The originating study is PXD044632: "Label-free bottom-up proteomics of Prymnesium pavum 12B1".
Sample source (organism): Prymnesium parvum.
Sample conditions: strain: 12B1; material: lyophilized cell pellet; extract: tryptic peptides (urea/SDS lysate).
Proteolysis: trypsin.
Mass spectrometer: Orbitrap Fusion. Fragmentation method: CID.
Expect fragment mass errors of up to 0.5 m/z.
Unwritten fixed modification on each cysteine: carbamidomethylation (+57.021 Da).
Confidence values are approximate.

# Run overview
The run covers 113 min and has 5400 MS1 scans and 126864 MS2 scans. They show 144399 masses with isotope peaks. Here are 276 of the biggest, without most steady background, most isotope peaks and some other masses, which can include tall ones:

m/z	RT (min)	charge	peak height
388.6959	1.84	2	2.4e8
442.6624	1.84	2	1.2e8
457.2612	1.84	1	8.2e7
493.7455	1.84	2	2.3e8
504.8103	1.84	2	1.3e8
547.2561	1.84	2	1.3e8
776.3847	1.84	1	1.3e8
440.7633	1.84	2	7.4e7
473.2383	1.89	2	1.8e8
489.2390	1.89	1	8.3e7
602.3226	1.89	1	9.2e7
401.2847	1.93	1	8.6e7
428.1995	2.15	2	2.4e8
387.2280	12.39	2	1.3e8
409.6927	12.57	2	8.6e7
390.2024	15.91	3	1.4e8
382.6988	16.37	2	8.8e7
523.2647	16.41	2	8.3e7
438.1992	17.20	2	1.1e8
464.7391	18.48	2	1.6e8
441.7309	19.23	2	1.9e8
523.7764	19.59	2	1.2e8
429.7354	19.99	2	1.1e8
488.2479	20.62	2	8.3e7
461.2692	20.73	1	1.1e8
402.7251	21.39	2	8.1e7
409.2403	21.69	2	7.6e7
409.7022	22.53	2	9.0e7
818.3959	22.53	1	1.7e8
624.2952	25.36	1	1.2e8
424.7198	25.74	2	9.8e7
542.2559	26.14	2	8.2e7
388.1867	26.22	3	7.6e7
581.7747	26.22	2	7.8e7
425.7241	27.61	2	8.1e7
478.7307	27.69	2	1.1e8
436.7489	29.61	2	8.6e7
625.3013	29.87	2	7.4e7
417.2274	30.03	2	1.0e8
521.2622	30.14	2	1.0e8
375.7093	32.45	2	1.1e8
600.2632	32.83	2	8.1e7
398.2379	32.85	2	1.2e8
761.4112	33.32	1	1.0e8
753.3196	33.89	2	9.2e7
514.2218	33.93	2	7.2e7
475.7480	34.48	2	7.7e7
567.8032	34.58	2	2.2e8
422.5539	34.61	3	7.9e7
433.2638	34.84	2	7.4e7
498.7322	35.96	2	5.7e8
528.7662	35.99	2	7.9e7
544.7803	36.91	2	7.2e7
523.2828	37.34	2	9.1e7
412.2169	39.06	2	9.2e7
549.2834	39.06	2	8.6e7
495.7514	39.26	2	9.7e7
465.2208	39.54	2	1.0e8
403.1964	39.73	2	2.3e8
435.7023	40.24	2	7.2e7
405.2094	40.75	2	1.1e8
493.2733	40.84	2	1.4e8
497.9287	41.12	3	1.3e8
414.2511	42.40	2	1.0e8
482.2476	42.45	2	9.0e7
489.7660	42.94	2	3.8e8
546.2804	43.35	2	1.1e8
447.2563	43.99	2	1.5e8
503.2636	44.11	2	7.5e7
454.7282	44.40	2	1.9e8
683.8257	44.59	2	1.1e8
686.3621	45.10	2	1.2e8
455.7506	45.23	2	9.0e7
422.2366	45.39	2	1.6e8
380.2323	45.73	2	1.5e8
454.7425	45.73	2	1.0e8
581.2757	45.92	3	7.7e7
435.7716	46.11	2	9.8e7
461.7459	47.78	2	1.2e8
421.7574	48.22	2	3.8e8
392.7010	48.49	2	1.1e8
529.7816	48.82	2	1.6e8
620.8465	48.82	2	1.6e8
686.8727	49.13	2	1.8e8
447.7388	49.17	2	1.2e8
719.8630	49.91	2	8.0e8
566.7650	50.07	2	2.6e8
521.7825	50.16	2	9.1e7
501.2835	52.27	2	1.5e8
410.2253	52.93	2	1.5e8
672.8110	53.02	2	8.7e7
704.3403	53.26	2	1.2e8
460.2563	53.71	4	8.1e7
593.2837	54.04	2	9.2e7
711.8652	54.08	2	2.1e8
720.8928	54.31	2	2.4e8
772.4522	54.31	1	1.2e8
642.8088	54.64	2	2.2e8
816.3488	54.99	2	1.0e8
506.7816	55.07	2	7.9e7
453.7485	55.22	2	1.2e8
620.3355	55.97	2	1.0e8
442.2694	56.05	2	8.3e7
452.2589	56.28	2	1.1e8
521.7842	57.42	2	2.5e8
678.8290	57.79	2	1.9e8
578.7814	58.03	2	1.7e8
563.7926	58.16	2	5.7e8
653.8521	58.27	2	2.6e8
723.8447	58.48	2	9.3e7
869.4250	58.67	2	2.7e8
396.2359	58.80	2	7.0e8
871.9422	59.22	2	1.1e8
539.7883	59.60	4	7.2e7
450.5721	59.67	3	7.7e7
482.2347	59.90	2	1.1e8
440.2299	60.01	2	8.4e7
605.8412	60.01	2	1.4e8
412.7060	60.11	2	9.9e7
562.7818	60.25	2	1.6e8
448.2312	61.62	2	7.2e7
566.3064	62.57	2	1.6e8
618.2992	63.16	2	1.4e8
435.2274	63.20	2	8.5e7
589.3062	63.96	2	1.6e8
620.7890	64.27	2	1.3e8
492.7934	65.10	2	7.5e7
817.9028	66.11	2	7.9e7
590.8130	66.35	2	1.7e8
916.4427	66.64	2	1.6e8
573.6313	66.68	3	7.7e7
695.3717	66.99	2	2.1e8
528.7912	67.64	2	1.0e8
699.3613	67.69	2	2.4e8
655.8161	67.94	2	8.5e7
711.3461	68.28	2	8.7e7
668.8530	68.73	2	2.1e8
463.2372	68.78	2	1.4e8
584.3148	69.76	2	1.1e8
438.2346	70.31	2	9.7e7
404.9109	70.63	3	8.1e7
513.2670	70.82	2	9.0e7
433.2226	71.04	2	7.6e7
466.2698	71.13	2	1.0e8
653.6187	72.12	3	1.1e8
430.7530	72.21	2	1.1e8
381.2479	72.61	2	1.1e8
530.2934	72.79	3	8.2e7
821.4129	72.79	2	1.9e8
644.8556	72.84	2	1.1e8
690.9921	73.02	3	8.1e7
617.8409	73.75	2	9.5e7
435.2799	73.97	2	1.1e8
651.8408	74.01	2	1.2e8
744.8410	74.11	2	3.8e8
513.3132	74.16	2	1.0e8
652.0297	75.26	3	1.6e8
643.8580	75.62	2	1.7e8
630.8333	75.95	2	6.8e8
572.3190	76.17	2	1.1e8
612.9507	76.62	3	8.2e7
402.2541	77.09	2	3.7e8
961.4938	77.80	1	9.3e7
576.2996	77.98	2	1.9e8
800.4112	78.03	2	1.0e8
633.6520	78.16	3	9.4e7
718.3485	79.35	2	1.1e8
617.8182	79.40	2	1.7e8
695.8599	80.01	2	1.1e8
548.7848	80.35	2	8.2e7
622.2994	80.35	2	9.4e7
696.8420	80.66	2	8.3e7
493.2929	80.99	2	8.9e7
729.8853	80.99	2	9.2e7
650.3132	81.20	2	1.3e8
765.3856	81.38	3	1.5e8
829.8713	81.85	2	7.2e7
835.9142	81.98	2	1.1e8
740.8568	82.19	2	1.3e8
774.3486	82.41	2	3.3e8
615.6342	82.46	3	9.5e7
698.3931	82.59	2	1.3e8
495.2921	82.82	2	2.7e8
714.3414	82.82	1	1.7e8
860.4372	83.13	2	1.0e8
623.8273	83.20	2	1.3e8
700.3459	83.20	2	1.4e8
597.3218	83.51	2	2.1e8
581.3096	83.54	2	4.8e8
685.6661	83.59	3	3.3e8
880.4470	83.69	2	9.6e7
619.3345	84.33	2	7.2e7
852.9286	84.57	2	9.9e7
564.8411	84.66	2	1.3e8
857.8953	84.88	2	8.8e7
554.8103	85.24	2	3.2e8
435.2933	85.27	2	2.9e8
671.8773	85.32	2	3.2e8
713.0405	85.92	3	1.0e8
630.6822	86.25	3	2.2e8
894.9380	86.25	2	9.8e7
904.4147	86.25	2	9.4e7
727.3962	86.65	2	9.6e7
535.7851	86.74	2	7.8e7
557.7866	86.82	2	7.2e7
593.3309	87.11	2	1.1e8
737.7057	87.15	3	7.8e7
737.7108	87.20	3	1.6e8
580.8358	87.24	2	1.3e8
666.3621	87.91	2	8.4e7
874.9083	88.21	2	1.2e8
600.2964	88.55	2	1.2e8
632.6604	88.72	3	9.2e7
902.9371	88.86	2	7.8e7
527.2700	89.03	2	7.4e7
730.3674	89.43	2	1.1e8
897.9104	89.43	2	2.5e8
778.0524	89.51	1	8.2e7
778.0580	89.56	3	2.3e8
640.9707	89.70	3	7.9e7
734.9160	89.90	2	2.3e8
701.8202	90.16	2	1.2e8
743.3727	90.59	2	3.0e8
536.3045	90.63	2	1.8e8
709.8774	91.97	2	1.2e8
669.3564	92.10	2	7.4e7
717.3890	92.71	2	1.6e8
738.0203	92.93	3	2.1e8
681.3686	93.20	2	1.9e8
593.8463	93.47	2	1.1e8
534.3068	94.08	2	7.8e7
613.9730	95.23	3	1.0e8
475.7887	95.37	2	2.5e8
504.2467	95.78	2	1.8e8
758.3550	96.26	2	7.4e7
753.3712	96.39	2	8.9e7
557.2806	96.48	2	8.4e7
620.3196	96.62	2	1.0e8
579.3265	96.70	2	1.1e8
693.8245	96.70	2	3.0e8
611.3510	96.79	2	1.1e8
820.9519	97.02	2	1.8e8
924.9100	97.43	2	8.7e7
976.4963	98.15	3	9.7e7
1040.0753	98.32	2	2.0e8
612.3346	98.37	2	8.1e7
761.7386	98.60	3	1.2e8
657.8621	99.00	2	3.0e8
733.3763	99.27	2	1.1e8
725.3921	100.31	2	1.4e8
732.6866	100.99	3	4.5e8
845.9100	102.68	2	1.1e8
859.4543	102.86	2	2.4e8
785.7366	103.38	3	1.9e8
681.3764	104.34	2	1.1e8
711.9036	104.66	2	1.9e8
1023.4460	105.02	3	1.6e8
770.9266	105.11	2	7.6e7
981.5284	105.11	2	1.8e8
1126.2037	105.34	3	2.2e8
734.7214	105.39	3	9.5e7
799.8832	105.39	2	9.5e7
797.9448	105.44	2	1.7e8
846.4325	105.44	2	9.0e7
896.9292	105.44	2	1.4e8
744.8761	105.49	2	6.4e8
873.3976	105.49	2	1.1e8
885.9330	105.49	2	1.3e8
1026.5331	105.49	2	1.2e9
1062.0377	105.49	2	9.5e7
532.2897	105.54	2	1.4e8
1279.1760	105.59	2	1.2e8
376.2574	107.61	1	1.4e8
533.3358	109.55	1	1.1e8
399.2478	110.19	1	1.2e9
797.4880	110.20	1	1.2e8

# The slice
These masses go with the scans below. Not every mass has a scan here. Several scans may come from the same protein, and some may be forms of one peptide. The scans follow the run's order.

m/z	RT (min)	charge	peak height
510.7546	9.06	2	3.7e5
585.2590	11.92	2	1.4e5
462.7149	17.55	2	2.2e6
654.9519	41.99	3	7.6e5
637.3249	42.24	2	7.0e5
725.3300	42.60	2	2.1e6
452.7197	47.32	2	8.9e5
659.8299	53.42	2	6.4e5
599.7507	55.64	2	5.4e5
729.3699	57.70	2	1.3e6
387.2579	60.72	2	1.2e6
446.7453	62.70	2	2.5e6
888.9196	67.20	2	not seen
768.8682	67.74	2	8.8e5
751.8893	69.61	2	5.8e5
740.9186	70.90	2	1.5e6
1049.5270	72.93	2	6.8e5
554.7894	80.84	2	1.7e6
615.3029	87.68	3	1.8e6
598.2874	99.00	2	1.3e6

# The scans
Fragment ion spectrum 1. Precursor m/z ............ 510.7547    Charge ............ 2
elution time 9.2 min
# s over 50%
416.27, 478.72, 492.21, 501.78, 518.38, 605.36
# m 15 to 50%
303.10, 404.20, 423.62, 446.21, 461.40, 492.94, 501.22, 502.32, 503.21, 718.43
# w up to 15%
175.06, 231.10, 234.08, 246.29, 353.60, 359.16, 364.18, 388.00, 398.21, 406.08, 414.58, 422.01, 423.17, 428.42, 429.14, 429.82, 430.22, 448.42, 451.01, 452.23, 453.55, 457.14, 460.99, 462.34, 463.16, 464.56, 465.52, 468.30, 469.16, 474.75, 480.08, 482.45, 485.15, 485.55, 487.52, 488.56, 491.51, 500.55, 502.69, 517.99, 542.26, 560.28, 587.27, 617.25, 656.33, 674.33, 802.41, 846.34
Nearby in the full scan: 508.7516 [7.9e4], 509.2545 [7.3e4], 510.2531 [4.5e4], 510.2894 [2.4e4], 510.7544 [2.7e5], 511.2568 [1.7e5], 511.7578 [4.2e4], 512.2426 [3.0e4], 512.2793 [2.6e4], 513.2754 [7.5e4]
Call: SSQLSGGTQR (0.99)
Protein: ABC transporter domain-containing protein (AB1Y20_000011, A0AB34K776)
Peak annotations: 404.20 [y3] | 461.40 [y4] | 518.38 [y5] | 605.36 [y6] | 718.43 [y7] | 423.62 [y8^2] | 416.27 [b4] | 503.21 [b5] | 560.28 [b6] | 617.25 [b7] | 501.22 [y5-17] | 587.27 [y6-18] | 398.21 [b4-18] | 485.15 [b5-18] | 542.26 [b6-18] | 175.06 [b2 or y1] | 303.10 [b3 or y2] | 501.78 [parent-18^2] | 462.34 [y4 M+1]

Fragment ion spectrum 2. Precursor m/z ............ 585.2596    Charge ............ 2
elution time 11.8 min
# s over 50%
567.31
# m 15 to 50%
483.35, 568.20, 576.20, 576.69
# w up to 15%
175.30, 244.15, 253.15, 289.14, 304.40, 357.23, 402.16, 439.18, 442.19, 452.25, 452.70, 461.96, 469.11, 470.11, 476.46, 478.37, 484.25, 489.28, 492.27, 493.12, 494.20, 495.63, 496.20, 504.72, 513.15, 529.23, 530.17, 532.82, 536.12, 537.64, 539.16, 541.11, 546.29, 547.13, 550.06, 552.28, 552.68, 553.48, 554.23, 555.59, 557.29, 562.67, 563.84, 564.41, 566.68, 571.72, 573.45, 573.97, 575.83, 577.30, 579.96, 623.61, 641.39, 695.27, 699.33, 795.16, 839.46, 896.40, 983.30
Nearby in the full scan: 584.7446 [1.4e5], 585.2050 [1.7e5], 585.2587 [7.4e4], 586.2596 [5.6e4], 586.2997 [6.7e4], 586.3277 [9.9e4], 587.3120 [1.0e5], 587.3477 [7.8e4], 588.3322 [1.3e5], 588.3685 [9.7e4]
Call: VSSGGSNEYNR (0.99)
Protein: ubiquitinyl hydrolase 1 (AB1Y20_015829, A0AB34K224)
Peak annotations: 175.30 [y1] | 289.14 [y2] | 452.25 [y3] | 695.27 [y5] | 839.46 [y7] | 896.40 [y8] | 492.27 [y9^2] | 483.35 [y9-18^2] | 576.20 [parent-18^2]

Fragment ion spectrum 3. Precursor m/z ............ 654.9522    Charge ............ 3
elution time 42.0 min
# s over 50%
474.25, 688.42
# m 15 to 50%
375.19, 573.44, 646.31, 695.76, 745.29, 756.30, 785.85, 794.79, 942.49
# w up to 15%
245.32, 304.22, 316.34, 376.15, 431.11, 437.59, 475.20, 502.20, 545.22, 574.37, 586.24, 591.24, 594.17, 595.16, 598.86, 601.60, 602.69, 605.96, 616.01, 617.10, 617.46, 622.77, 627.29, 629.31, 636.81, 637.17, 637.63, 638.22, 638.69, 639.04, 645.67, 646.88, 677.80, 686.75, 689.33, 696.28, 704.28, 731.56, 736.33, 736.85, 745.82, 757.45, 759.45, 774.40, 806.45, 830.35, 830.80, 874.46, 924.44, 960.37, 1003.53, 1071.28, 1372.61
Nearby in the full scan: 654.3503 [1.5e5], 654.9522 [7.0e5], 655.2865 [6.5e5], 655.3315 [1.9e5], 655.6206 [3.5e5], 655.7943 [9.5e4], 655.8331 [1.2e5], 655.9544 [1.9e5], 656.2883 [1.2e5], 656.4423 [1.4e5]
Call: EETREEGEEDADVVAER (0.99)
Protein: ABC transporter domain-containing protein (AB1Y20_000011, A0AB34K776)
Peak annotations: 304.22 [y2] | 375.19 [y3] | 474.25 [y4] | 573.44 [y5] | 688.42 [y6] | 759.45 [y7] | 874.46 [y8] | 1003.53 [y9] | 502.20 [y9^2] | 774.40 [b6] | 960.37 [b8] | 545.22 [b9^2] | 602.69 [b10^2] | 638.22 [b11^2] | 695.76 [b12^2] | 745.29 [b13^2] | 794.79 [b14^2] | 830.35 [b15^2] | 627.29 [b5-18] | 756.30 [b6-18] | 942.49 [b8-18] | 629.31 [b11-18^2] | 1372.61 [b12-18] | 736.33 [b13-18^2] | 785.85 [b14-18^2] | 376.15 [y3 M+1] | 475.20 [y4 M+1] | 574.37 [y5 M+1] | 689.33 [y6 M+1] | 757.45 [b6-18 M+1]

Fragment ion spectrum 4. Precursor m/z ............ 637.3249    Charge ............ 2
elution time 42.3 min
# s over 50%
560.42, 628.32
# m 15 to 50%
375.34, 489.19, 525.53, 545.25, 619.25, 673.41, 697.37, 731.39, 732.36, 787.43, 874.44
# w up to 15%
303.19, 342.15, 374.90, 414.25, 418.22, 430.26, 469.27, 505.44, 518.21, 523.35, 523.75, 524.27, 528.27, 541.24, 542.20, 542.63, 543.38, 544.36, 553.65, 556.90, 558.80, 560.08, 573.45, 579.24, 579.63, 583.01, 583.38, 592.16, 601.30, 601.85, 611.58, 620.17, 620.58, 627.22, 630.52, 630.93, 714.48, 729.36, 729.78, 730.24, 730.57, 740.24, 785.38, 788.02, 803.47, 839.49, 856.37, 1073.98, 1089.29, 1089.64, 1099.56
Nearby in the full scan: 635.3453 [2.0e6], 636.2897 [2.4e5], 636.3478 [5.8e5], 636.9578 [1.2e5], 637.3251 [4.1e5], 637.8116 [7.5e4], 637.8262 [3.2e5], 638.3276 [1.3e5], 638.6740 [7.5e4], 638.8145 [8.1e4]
Call: AINTSNIAADGAR (0.99)
Protein: ubiquitinyl hydrolase 1 (AB1Y20_015829, A0AB34K224)
Peak annotations: 303.19 [y3] | 418.22 [y4] | 489.19 [y5] | 560.42 [y6] | 673.41 [y7] | 787.43 [y8] | 874.44 [y9] | 1089.64 [y11] | 545.25 [y11^2] | 601.85 [y12^2] | 601.30 [b6] | 714.48 [b7] | 785.38 [b8] | 1099.56 [b12] | 542.20 [y6-18] | 469.27 [b5-18] | 583.38 [b6-18] | 697.37 [b7-17] | 839.49 [b9-17] | 628.32 [parent-18^2]

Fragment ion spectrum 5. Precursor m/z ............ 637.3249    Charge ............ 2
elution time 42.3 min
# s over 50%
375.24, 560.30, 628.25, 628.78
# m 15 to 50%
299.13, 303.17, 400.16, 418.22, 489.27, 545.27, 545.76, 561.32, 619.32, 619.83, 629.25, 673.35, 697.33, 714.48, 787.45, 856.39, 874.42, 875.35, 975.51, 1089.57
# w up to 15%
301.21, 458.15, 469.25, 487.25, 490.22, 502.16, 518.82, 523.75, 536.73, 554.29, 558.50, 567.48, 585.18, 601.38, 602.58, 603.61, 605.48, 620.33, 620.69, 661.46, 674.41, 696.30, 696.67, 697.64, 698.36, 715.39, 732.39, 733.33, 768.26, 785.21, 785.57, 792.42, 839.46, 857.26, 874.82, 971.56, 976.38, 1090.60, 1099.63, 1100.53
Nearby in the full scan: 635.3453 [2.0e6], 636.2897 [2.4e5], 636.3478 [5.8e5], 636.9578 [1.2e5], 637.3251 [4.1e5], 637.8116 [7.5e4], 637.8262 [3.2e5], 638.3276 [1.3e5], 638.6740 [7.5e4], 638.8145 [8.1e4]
Same precursor as scan 4 and at about the same time. The peaks in common include that scan's y4, y5, y6, y7, y8, y9, y11 and y11^2.
Call: AINTSNIAADGAR (0.99)
Protein: ubiquitinyl hydrolase 1 (AB1Y20_015829, A0AB34K224)
Peak annotations: 303.17 [y3] | 418.22 [y4] | 489.27 [y5] | 560.30 [y6] | 673.35 [y7] | 787.45 [y8] | 874.42 [y9] | 975.51 [y10] | 1089.57 [y11] | 545.27 [y11^2] | 299.13 [b3] | 487.25 [b5] | 601.38 [b6] | 714.48 [b7] | 785.57 [b8] | 971.56 [b10] | 1099.63 [b12] | 469.25 [b5-18] | 696.30 [b7-18] | 697.33 [b7-17] | 839.46 [b9-17] | 400.16 [b4 or y4-18] | 856.39 [b9 or y9-18] | 628.25 [parent-18^2] | 490.22 [y5 M+1] | 561.32 [y6 M+1] | 674.41 [y7 M+1] | 715.39 [b7 M+1] | 976.38 [y10 M+1] | 1090.60 [y11 M+1] | 1100.53 [b12 M+1]

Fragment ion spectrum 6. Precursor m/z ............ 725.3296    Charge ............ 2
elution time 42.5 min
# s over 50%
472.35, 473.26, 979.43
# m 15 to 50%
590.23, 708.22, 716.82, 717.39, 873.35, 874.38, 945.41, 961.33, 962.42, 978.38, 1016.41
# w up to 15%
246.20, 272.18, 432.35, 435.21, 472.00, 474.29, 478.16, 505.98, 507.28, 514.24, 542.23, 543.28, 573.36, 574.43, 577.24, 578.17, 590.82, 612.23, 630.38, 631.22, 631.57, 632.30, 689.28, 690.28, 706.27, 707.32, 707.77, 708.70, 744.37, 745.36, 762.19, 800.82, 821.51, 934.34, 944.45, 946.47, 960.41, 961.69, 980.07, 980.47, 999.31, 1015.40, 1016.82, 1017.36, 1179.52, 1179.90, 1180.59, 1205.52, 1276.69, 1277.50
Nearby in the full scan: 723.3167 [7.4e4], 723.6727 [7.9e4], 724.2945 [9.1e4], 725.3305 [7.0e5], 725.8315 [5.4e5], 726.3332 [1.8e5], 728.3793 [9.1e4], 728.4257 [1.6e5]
Call: DGVYAAENGTPEAR (0.99)
Protein: phenylalanine--tRNA ligase (AB1Y20_001327, A0AB34KAJ1)
Peak annotations: 246.20 [y2] | 472.35 [y4] | 573.36 [y5] | 630.38 [y6] | 744.37 [y7] | 873.35 [y8] | 944.45 [y9] | 1015.40 [y10] | 272.18 [b3] | 435.21 [b4] | 577.24 [b6] | 706.27 [b7] | 978.38 [b10] | 612.23 [y6-18] | 689.28 [b7-17] | 960.41 [b10-18] | 961.33 [b10-17] | 478.16 [a5] | 716.82 [parent-18^2] | 574.43 [y5 M+1] | 631.22 [y6 M+1]

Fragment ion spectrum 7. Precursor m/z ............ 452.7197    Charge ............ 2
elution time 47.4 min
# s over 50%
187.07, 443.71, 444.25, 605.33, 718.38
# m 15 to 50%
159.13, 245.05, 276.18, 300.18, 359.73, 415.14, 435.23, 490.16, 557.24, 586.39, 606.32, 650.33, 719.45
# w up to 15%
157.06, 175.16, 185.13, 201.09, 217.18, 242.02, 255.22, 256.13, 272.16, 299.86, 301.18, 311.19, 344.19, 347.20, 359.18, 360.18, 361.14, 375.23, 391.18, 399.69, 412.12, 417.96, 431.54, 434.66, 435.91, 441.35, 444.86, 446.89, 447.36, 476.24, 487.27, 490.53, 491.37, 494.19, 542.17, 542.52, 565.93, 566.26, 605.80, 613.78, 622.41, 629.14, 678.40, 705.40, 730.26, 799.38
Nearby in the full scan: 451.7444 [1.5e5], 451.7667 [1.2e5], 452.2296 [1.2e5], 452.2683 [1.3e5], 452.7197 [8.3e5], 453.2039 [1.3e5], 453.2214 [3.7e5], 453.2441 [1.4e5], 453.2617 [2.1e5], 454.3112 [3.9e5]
Call: DALDDVTR (0.99)
Protein: ABC transporter domain-containing protein (AB1Y20_000011, A0AB34K776)
Peak annotations: 175.16 [y1] | 276.18 [y2] | 375.23 [y3] | 490.16 [y4] | 605.33 [y5] | 718.38 [y6] | 359.73 [y6^2] | 187.07 [b2] | 300.18 [b3] | 415.14 [b4] | 629.14 [b6] | 730.26 [b7] | 157.06 [y1-18] | 159.13 [a2] | 272.16 [a3] | 443.71 [parent-18^2] | 719.45 [y6 M+1]

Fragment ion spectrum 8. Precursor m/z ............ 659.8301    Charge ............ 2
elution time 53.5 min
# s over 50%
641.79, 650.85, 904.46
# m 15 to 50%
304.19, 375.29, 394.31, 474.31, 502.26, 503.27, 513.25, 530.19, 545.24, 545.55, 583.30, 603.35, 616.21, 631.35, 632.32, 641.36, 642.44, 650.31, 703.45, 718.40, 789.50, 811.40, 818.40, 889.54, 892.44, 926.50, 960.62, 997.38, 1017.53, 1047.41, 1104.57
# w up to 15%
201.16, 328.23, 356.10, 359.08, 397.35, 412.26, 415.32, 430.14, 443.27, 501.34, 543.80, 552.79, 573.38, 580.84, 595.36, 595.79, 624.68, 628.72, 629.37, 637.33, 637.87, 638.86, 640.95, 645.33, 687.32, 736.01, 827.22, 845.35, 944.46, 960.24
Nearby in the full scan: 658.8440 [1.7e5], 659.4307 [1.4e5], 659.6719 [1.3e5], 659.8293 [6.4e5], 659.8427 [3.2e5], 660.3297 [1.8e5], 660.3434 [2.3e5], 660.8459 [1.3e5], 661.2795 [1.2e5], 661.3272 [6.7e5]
Call: ASLSAADASAVAER (0.99)
Protein: ABC transporter domain-containing protein (AB1Y20_007851, A0AB34IT28)
Peak annotations: 304.19 [y2] | 375.29 [y3] | 474.31 [y4] | 545.24 [y5] | 632.32 [y6] | 703.45 [y7] | 818.40 [y8] | 889.54 [y9] | 960.62 [y10] | 1047.41 [y11] | 580.84 [y12^2] | 359.08 [b4] | 430.14 [b5] | 501.34 [b6] | 616.21 [b7] | 687.32 [b8] | 845.35 [b10] | 944.46 [b11] | 412.26 [b5-18] | 926.50 [b11-18] | 650.85 [parent-18^2]

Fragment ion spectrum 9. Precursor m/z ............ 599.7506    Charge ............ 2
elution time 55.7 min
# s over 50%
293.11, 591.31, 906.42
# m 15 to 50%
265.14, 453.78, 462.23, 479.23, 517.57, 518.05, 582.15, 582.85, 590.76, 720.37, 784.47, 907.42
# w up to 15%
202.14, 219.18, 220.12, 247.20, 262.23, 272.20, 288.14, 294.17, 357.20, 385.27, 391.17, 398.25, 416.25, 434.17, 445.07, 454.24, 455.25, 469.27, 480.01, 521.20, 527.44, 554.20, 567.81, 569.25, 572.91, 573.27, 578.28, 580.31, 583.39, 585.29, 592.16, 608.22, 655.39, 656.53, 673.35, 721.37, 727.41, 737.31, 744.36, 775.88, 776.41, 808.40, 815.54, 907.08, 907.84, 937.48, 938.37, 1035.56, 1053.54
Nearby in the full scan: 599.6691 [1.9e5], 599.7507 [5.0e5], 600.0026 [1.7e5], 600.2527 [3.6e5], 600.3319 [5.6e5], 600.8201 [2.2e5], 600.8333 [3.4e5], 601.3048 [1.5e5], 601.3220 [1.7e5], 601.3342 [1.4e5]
Call: YEWEEAESR (0.99)
Protein: phenylalanine--tRNA ligase (AB1Y20_001327, A0AB34KAJ1)
Peak annotations: 262.23 [y2] | 391.17 [y3] | 462.23 [y4] | 591.31 [y5] | 720.37 [y6] | 906.42 [y7] | 453.78 [y7^2] | 1035.56 [y8] | 518.05 [y8^2] | 293.11 [b2] | 479.23 [b3] | 608.22 [b4] | 737.31 [b5] | 808.40 [b6] | 937.48 [b7] | 573.27 [y5-18] | 265.14 [a2] | 580.31 [a4] | 590.76 [parent-18^2] | 592.16 [y5 M+1] | 721.37 [y6 M+1]

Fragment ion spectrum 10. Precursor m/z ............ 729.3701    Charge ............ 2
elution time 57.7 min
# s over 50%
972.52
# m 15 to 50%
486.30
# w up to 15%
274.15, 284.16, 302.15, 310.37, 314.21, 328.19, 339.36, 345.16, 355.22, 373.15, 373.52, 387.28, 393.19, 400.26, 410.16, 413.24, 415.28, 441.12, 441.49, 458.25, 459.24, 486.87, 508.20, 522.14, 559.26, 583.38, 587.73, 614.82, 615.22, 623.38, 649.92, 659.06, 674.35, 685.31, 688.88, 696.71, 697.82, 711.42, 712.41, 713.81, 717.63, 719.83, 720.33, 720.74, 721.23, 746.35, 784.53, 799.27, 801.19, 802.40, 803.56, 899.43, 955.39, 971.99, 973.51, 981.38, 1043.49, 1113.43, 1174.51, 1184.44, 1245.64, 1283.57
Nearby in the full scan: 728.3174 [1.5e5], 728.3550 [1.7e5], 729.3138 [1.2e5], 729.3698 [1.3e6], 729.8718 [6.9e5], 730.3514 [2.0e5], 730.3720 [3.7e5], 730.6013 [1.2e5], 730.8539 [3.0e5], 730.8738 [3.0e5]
Call: VLAMAPESNEAAVR (0.99)
Protein: ABC transporter domain-containing protein (AB1Y20_000011, A0AB34K776)
Peak annotations: 274.15 [y2] | 345.16 [y3] | 746.35 [y7] | 972.52 [y9] | 486.87 [y9^2] | 1043.49 [y10] | 1174.51 [y11] | 587.73 [y11^2] | 1245.64 [y12] | 623.38 [y12^2] | 284.16 [b3] | 415.28 [b4] | 486.30 [b5] | 1283.57 [b13] | 955.39 [y9-17] | 387.28 [a4] | 458.25 [a5] | 720.33 [parent-18^2] | 973.51 [y9 M+1]

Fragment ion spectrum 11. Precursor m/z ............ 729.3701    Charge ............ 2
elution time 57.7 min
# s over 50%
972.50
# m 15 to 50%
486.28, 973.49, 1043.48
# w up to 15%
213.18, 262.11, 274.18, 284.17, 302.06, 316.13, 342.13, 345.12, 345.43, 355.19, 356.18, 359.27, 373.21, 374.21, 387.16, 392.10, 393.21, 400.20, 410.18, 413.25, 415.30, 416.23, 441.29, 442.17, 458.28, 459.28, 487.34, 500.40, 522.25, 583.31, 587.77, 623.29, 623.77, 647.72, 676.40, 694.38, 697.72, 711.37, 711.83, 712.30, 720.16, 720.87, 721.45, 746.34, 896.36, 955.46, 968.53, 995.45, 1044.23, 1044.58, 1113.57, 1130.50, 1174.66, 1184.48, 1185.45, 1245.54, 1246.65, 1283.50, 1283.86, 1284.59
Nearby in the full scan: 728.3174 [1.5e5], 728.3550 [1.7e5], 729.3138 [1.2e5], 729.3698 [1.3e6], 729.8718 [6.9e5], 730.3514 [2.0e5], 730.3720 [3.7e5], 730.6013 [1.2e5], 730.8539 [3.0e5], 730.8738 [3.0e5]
Same precursor as scan 10 and at about the same time. Recurring here: scan 10's y3, y7, y9, y10, y11, y11^2, y12 and y12^2.
Call: VLAMAPESNEAAVR (0.99)
Protein: ABC transporter domain-containing protein (AB1Y20_000011, A0AB34K776)
Peak annotations: 274.18 [y2] | 345.12 [y3] | 416.23 [y4] | 746.34 [y7] | 972.50 [y9] | 1043.48 [y10] | 1174.66 [y11] | 587.77 [y11^2] | 1245.54 [y12] | 623.29 [y12^2] | 213.18 [b2] | 284.17 [b3] | 415.30 [b4] | 486.28 [b5] | 583.31 [b6] | 1113.57 [b11] | 1184.48 [b12] | 1283.50 [b13] | 694.38 [b7-18] | 896.36 [b9-17] | 387.16 [a4] | 458.28 [a5] | 487.34 [b5 M+1] | 973.49 [y9 M+1] | 1185.45 [b12 M+1] | 1246.65 [y12 M+1]

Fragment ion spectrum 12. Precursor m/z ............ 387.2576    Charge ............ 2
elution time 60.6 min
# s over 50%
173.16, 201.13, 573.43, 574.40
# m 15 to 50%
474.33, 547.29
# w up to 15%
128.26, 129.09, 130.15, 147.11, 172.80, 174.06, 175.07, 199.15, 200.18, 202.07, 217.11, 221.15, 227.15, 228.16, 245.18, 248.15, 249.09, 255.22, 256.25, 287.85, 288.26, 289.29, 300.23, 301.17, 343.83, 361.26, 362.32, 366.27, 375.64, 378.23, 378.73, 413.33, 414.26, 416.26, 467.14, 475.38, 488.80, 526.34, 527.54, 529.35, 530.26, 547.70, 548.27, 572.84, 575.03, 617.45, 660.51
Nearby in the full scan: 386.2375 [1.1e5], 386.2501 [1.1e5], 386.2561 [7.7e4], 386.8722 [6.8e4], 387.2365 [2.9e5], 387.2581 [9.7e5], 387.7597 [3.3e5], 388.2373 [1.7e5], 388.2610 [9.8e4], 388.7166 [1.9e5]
Call: SLVLLTK (0.99)
Protein: phenylalanine--tRNA ligase (AB1Y20_001327, A0AB34KAJ1)
Peak annotations: 147.11 [y1] | 248.15 [y2] | 361.26 [y3] | 474.33 [y4] | 573.43 [y5] | 201.13 [b2] | 300.23 [b3] | 413.33 [b4] | 526.34 [b5] | 173.16 [a2] | 378.23 [parent-18^2] | 362.32 [y3 M+1] | 414.26 [b4 M+1] | 475.38 [y4 M+1] | 527.54 [b5 M+1]

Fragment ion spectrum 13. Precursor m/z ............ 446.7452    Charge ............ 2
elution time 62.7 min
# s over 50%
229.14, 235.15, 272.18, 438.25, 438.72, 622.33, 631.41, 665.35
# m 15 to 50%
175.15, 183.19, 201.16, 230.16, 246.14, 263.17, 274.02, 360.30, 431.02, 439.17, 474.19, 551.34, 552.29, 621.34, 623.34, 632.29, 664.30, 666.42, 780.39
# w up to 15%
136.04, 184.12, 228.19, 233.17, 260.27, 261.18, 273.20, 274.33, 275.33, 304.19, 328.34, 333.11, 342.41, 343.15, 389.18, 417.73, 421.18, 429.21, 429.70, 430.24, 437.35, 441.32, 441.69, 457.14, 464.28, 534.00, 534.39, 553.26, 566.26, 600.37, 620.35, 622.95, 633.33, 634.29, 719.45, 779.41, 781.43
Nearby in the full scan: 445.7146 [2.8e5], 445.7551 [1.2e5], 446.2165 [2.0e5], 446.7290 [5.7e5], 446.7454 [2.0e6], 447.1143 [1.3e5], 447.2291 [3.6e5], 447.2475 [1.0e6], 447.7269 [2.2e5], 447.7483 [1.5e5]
Call: IDLNYVR (0.90)
Protein: phenylalanine--tRNA ligase (AB1Y20_001327, A0AB34KAJ1)
Peak annotations: 175.15 [y1] | 437.35 [y3] | 551.34 [y4] | 664.30 [y5] | 779.41 [y6] | 229.14 [b2] | 201.16 [a2] | 438.72 [parent-17^2] | 136.04 [imm Y]

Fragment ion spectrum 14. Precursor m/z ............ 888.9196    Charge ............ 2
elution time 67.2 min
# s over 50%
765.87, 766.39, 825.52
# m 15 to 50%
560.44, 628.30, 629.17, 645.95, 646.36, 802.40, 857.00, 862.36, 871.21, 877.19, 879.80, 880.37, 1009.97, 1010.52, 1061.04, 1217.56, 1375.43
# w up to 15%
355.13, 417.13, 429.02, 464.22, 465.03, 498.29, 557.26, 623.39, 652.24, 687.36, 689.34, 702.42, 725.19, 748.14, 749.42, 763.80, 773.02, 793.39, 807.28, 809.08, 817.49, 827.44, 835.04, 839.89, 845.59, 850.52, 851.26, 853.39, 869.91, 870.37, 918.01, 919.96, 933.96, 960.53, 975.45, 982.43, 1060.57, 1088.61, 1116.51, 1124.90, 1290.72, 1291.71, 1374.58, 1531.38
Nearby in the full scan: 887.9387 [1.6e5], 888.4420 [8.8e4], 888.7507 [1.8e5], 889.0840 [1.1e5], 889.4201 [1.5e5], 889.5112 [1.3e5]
Call: FVPDTELSAQENAAER (0.90)
Protein: ubiquitinyl hydrolase 1 (AB1Y20_015829, A0AB34K224)
Peak annotations: 817.49 [y7] | 975.45 [y9] | 765.87 [y14^2] | 802.40 [b7] | 960.53 [b9] | 1060.57 [a10] | 560.44 [y5 or b5] | 689.34 [y6 or b6] | 1088.61 [y10 or b10] | 1217.56 [b11 or y11] | 880.37 [parent-18^2]

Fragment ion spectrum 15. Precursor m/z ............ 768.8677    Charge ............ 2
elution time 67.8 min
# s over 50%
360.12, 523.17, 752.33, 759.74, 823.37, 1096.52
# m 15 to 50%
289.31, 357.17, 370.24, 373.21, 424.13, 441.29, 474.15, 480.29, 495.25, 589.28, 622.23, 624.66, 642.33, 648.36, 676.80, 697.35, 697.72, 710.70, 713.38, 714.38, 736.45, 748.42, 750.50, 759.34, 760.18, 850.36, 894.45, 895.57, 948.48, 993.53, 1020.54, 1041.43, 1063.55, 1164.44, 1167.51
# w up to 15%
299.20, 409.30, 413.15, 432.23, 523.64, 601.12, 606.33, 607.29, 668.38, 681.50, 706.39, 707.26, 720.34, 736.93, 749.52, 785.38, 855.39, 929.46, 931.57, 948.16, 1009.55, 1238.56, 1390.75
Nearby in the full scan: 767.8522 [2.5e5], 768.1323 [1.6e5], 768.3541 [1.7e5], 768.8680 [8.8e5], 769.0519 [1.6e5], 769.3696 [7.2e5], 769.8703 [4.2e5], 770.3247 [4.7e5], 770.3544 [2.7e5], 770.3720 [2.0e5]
Call: ALNAACIAYDTPEK (0.99)
Protein: 30S ribosomal protein S13 (AB1Y20_012620, A0AB34IIE3)
Peak annotations: 373.21 [y3] | 474.15 [y4] | 589.28 [y5] | 752.33 [y6] | 823.37 [y7] | 1096.52 [y9] | 1167.51 [y10] | 1238.56 [y11] | 676.80 [y12^2] | 299.20 [b3] | 370.24 [b4] | 441.29 [b5] | 601.12 [b6] | 714.38 [b7] | 785.38 [b8] | 948.48 [b9] | 1063.55 [b10] | 1164.44 [b11] | 1390.75 [b13] | 424.13 [b5-17] | 697.35 [b7-17] | 413.15 [a5] | 759.74 [parent-18^2]

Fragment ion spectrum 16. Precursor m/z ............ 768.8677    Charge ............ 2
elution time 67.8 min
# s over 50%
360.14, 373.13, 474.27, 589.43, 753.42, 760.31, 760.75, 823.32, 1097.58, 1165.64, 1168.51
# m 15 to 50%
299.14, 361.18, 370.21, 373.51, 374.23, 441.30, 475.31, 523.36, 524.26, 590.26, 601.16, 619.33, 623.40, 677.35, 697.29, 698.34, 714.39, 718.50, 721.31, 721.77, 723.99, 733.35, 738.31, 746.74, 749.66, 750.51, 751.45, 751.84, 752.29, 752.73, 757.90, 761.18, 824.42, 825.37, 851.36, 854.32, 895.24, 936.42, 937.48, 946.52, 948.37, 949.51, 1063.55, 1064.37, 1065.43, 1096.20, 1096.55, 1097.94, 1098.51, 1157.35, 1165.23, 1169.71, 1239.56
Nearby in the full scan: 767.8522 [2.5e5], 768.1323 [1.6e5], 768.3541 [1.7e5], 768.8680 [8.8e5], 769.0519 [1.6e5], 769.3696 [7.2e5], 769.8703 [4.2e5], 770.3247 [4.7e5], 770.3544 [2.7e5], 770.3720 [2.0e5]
Same precursor as scan 15 and at about the same time. The peaks in common include scan 15's b9, b10, y3, y4, y5, y6, y7 and y9.
Call: ALNAACIAYDTPEK (0.99)
Protein: 30S ribosomal protein S13 (AB1Y20_012620, A0AB34IIE3)
Peak annotations: 373.13 [y3] | 474.27 [y4] | 589.43 [y5] | 752.29 [y6] | 823.32 [y7] | 936.42 [y8] | 1096.55 [y9] | 733.35 [y13^2] | 299.14 [b3] | 370.21 [b4] | 441.30 [b5] | 601.16 [b6] | 714.39 [b7] | 948.37 [b9] | 1063.55 [b10] | 697.29 [b7-17] | 760.31 [parent-18^2] | 475.31 [y4 M+1] | 590.26 [y5 M+1] | 824.42 [y7 M+1]

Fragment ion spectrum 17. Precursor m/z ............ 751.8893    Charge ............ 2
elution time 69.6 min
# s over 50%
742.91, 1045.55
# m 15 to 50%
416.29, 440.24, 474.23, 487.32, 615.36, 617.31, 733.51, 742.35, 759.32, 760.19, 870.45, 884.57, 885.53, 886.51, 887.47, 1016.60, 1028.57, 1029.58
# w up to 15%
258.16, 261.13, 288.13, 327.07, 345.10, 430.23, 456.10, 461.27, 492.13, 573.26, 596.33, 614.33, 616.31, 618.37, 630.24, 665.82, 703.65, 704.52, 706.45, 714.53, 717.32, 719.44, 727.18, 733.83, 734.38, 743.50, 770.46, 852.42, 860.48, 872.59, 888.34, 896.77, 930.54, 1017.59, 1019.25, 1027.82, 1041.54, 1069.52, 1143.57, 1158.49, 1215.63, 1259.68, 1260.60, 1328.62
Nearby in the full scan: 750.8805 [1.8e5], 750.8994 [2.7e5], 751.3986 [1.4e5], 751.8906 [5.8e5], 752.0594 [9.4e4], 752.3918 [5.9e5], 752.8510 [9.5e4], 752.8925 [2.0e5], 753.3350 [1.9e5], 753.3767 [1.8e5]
Call: ATATIDDTVQAQLR (0.99)
Protein: phenylalanine--tRNA ligase (AB1Y20_001327, A0AB34KAJ1)
Peak annotations: 288.13 [y2] | 416.29 [y3] | 487.32 [y4] | 615.36 [y5] | 714.53 [y6] | 930.54 [y8] | 1045.55 [y9] | 1158.49 [y10] | 1259.68 [y11] | 665.82 [y12^2] | 345.10 [b4] | 573.26 [b6] | 1016.60 [b10] | 1215.63 [b12] | 1328.62 [b13] | 440.24 [b5-18] | 870.45 [b9-18] | 1069.52 [b11-18] | 430.23 [a5] | 860.48 [a9] | 742.91 [parent-18^2] | 616.31 [y5 M+1] | 1017.59 [b10 M+1]

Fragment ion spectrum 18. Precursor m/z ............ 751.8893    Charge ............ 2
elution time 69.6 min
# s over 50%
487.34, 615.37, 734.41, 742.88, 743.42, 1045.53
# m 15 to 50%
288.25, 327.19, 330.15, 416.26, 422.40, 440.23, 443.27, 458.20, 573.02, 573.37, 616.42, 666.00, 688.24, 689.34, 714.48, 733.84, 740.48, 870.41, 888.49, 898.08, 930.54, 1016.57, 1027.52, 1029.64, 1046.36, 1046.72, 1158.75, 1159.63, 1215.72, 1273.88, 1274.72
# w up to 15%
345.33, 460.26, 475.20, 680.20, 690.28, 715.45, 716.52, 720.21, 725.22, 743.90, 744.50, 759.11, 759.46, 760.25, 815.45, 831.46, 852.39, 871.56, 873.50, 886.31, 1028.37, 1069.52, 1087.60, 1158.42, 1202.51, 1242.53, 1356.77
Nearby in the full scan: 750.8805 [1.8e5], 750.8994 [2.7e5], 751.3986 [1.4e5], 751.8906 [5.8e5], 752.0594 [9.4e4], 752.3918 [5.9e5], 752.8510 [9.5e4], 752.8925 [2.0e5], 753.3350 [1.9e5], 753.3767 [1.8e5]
Same precursor as scan 17 and at about the same time. Shared peaks include scan 17's y3, y4, y5, y6, y8, y9, y10 and y12^2.
Call: ATATIDDTVQAQLR (0.99)
Protein: phenylalanine--tRNA ligase (AB1Y20_001327, A0AB34KAJ1)
Peak annotations: 288.25 [y2] | 416.26 [y3] | 487.34 [y4] | 615.37 [y5] | 714.48 [y6] | 815.45 [y7] | 930.54 [y8] | 1045.53 [y9] | 1158.75 [y10] | 666.00 [y12^2] | 345.33 [b4] | 458.20 [b5] | 573.37 [b6] | 688.24 [b7] | 888.49 [b9] | 1016.57 [b10] | 1087.60 [b11] | 1215.72 [b12] | 1027.52 [y9-18] | 327.19 [b4-18] | 440.23 [b5-18] | 870.41 [b9-18] | 1069.52 [b11-18] | 742.88 [parent-18^2] | 616.42 [y5 M+1] | 689.34 [b7 M+1] | 715.45 [y6 M+1] | 871.56 [b9-18 M+1] | 1046.36 [y9 M+1] | 1159.63 [y10 M+1]

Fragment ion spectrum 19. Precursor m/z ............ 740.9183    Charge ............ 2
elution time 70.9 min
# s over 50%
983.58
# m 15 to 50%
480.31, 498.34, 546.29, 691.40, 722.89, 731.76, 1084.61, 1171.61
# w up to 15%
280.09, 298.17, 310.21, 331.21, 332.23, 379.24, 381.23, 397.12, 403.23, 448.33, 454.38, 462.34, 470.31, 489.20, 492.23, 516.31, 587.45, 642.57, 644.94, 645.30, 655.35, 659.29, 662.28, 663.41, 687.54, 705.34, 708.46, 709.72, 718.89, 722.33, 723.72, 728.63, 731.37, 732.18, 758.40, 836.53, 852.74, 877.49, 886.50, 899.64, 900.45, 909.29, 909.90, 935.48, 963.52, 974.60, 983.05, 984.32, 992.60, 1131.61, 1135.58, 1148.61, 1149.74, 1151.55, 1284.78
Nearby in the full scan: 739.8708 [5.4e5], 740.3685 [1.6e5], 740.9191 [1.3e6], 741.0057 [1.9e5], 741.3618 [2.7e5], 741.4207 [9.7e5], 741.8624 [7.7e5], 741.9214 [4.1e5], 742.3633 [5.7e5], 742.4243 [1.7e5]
Call: VPLSTPGALVGPTSGK (0.99)
Protein: phenylalanine--tRNA ligase (AB1Y20_001327, A0AB34KAJ1)
Peak annotations: 489.20 [y5] | 546.29 [y6] | 645.30 [y7] | 758.40 [y8] | 886.50 [y10] | 983.58 [y11] | 1084.61 [y12] | 1171.61 [y13] | 1284.78 [y14] | 691.40 [y15^2] | 310.21 [b3] | 397.12 [b4] | 498.34 [b5] | 836.53 [b9] | 935.48 [b10] | 992.60 [b11] | 379.24 [b4-18] | 480.31 [b5-18] | 705.34 [b8-18] | 974.60 [b11-18] | 470.31 [a5] | 731.76 [parent-18^2]

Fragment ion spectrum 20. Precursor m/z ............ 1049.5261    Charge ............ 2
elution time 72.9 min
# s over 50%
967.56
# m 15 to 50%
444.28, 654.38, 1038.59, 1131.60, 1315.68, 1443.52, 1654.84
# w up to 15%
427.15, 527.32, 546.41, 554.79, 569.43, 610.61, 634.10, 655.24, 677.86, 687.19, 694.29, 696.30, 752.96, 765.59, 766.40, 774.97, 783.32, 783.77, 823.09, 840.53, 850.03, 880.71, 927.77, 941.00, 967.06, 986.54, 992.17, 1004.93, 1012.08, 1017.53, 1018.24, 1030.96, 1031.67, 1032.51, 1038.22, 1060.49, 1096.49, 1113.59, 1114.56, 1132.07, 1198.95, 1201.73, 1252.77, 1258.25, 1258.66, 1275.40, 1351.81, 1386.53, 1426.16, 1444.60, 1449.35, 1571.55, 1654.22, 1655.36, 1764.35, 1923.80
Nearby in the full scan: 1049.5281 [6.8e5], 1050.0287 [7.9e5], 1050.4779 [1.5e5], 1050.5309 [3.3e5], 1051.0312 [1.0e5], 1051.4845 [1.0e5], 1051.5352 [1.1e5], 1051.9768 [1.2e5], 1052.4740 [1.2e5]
Call: VLDAQQGAGGYAPSEPIPTAR (0.99)
Protein: ABC transporter domain-containing protein (AB1Y20_000011, A0AB34K776)
Peak annotations: 444.28 [y4] | 654.38 [y6] | 967.56 [y9] | 1038.59 [y10] | 1201.73 [y11] | 1258.66 [y12] | 527.32 [b5] | 840.53 [b9] | 1060.49 [b11] | 1131.60 [b12] | 1654.84 [b17] | 694.29 [b7-18] | 1113.59 [b12-18] | 1315.68 [y13 or b14]

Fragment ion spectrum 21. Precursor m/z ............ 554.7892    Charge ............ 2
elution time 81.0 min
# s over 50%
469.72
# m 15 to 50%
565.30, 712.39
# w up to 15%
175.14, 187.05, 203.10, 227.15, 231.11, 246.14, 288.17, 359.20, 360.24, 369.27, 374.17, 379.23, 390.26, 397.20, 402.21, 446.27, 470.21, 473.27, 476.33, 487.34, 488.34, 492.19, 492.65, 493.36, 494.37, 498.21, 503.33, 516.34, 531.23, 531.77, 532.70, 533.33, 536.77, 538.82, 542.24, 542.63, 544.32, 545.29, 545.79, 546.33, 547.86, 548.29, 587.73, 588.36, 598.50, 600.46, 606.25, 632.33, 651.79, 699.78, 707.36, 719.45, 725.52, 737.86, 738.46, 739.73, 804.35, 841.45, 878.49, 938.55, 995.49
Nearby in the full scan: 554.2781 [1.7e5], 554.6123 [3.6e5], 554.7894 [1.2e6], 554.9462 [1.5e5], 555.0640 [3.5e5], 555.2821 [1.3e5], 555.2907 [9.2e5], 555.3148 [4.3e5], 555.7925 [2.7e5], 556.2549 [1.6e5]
Call: LGPEFYNIR (0.99)
Protein: phenylalanine--tRNA ligase (AB1Y20_001327, A0AB34KAJ1)
Peak annotations: 288.17 [y2] | 402.21 [y3] | 565.30 [y4] | 712.39 [y5] | 841.45 [y6] | 938.55 [y7] | 469.72 [y7^2] | 995.49 [y8] | 498.21 [y8^2] | 397.20 [b4] | 544.32 [b5] | 707.36 [b6] | 516.34 [a5] | 545.79 [parent-18^2]

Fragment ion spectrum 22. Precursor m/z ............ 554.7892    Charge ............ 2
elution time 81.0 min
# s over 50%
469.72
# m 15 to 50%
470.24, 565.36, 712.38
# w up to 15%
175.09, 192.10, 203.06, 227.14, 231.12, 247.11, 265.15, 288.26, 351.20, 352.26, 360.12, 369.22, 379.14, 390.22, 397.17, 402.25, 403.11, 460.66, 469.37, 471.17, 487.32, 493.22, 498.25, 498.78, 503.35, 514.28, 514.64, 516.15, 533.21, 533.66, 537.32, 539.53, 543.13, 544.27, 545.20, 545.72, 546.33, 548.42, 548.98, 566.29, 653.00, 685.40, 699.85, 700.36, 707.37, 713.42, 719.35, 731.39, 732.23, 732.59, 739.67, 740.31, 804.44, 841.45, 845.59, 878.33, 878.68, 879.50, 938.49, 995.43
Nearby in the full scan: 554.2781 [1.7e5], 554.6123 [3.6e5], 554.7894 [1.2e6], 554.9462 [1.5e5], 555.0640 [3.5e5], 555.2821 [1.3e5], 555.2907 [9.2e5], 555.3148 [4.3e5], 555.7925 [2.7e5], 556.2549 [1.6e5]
Same precursor as scan 21 and at about the same time. Recurring here: scan 21's y3, y4, y5, y6, y7, y7^2, y8 and y8^2.
Call: LGPEFYNIR (0.99)
Protein: phenylalanine--tRNA ligase (AB1Y20_001327, A0AB34KAJ1)
Peak annotations: 175.09 [y1] | 288.26 [y2] | 402.25 [y3] | 565.36 [y4] | 712.38 [y5] | 841.45 [y6] | 938.49 [y7] | 469.72 [y7^2] | 995.43 [y8] | 498.25 [y8^2] | 397.17 [b4] | 544.27 [b5] | 707.37 [b6] | 379.14 [b4-18] | 804.44 [b7-17] | 369.22 [a4] | 403.11 [y3 M+1] | 545.20 [b5 M+1] | 566.29 [y4 M+1] | 713.42 [y5 M+1]

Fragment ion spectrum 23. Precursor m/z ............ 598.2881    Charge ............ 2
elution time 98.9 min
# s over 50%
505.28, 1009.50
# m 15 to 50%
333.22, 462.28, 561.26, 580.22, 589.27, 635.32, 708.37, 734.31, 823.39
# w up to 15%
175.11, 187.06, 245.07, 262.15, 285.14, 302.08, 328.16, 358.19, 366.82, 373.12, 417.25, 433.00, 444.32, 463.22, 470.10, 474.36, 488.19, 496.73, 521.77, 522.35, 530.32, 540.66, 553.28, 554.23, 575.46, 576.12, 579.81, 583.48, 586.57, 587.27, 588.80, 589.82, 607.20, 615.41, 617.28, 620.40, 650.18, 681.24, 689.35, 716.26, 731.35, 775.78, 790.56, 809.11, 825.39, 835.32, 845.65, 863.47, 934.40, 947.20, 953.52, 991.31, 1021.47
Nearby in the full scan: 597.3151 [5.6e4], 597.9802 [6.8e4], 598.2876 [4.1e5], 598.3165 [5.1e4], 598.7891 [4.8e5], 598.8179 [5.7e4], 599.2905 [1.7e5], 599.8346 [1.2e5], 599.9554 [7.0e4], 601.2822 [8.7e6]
Call: SVWDFVEASR (0.99)
Protein: ABC transporter domain-containing protein (AB1Y20_000011, A0AB34K776)
Peak annotations: 175.11 [y1] | 262.15 [y2] | 333.22 [y3] | 462.28 [y4] | 561.26 [y5] | 708.37 [y6] | 823.39 [y7] | 1009.50 [y8] | 505.28 [y8^2] | 187.06 [b2] | 373.12 [b3] | 488.19 [b4] | 635.32 [b5] | 734.31 [b6] | 863.47 [b7] | 934.40 [b8] | 1021.47 [b9] | 617.28 [b5-18] | 716.26 [b6-18] | 589.27 [parent-18^2] | 463.22 [y4 M+1]

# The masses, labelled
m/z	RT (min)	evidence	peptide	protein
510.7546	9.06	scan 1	SSQLSGGTQR	ABC transporter domain-containing protein (A0AB34K776)
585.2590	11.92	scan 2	VSSGGSNEYNR	ubiquitinyl hydrolase 1 (A0AB34K224)
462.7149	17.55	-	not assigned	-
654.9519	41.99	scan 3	EETREEGEEDADVVAER	ABC transporter domain-containing protein (A0AB34K776)
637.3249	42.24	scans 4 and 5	AINTSNIAADGAR	ubiquitinyl hydrolase 1 (A0AB34K224)
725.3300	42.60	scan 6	DGVYAAENGTPEAR	phenylalanine--tRNA ligase (A0AB34KAJ1)
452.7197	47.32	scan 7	DALDDVTR	ABC transporter domain-containing protein (A0AB34K776)
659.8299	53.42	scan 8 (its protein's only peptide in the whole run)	ASLSAADASAVAER	ABC transporter domain-containing protein (A0AB34IT28) (rests on one peptide)
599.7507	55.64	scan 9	YEWEEAESR	phenylalanine--tRNA ligase (A0AB34KAJ1)
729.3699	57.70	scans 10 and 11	VLAMAPESNEAAVR	ABC transporter domain-containing protein (A0AB34K776)
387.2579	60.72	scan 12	SLVLLTK	phenylalanine--tRNA ligase (A0AB34KAJ1)
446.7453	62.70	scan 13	IDLNYVR	phenylalanine--tRNA ligase (A0AB34KAJ1)
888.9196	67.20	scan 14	FVPDTELSAQENAAER	ubiquitinyl hydrolase 1 (A0AB34K224)
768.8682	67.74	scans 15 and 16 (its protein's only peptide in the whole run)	ALNAACIAYDTPEK	30S ribosomal protein S13 (A0AB34IIE3) (rests on one peptide)
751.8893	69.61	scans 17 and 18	ATATIDDTVQAQLR	phenylalanine--tRNA ligase (A0AB34KAJ1)
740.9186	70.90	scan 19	VPLSTPGALVGPTSGK	phenylalanine--tRNA ligase (A0AB34KAJ1)
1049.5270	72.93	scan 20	VLDAQQGAGGYAPSEPIPTAR	ABC transporter domain-containing protein (A0AB34K776)
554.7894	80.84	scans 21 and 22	LGPEFYNIR	phenylalanine--tRNA ligase (A0AB34KAJ1)
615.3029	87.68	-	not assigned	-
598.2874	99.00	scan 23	SVWDFVEASR	ABC transporter domain-containing protein (A0AB34K776)

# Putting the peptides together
- Scans 1, 3, 7, 10, 11, 20 and 23: 6 peptides of ABC transporter domain-containing protein (AB1Y20_000011, A0AB34K776). These scans cover residues 195-202, 676-685, 814-834, 1298-1314, 1317-1330 and 1468-1477 of its 1673 residues.
- Scans 2, 4, 5 and 14: 3 peptides of ubiquitinyl hydrolase 1 (AB1Y20_015829, A0AB34K224). These scans cover residues 613-625, 1511-1526 and 4454-4464 of its 4519 residues.
- Scans 6, 9, 12, 13, 17, 18, 19, 21 and 22: 7 peptides of phenylalanine--tRNA ligase (AB1Y20_001327, A0AB34KAJ1). These scans cover residues 51-66, 138-158, 210-223, 401-409, 491-499 and 577-583 of its 591 residues.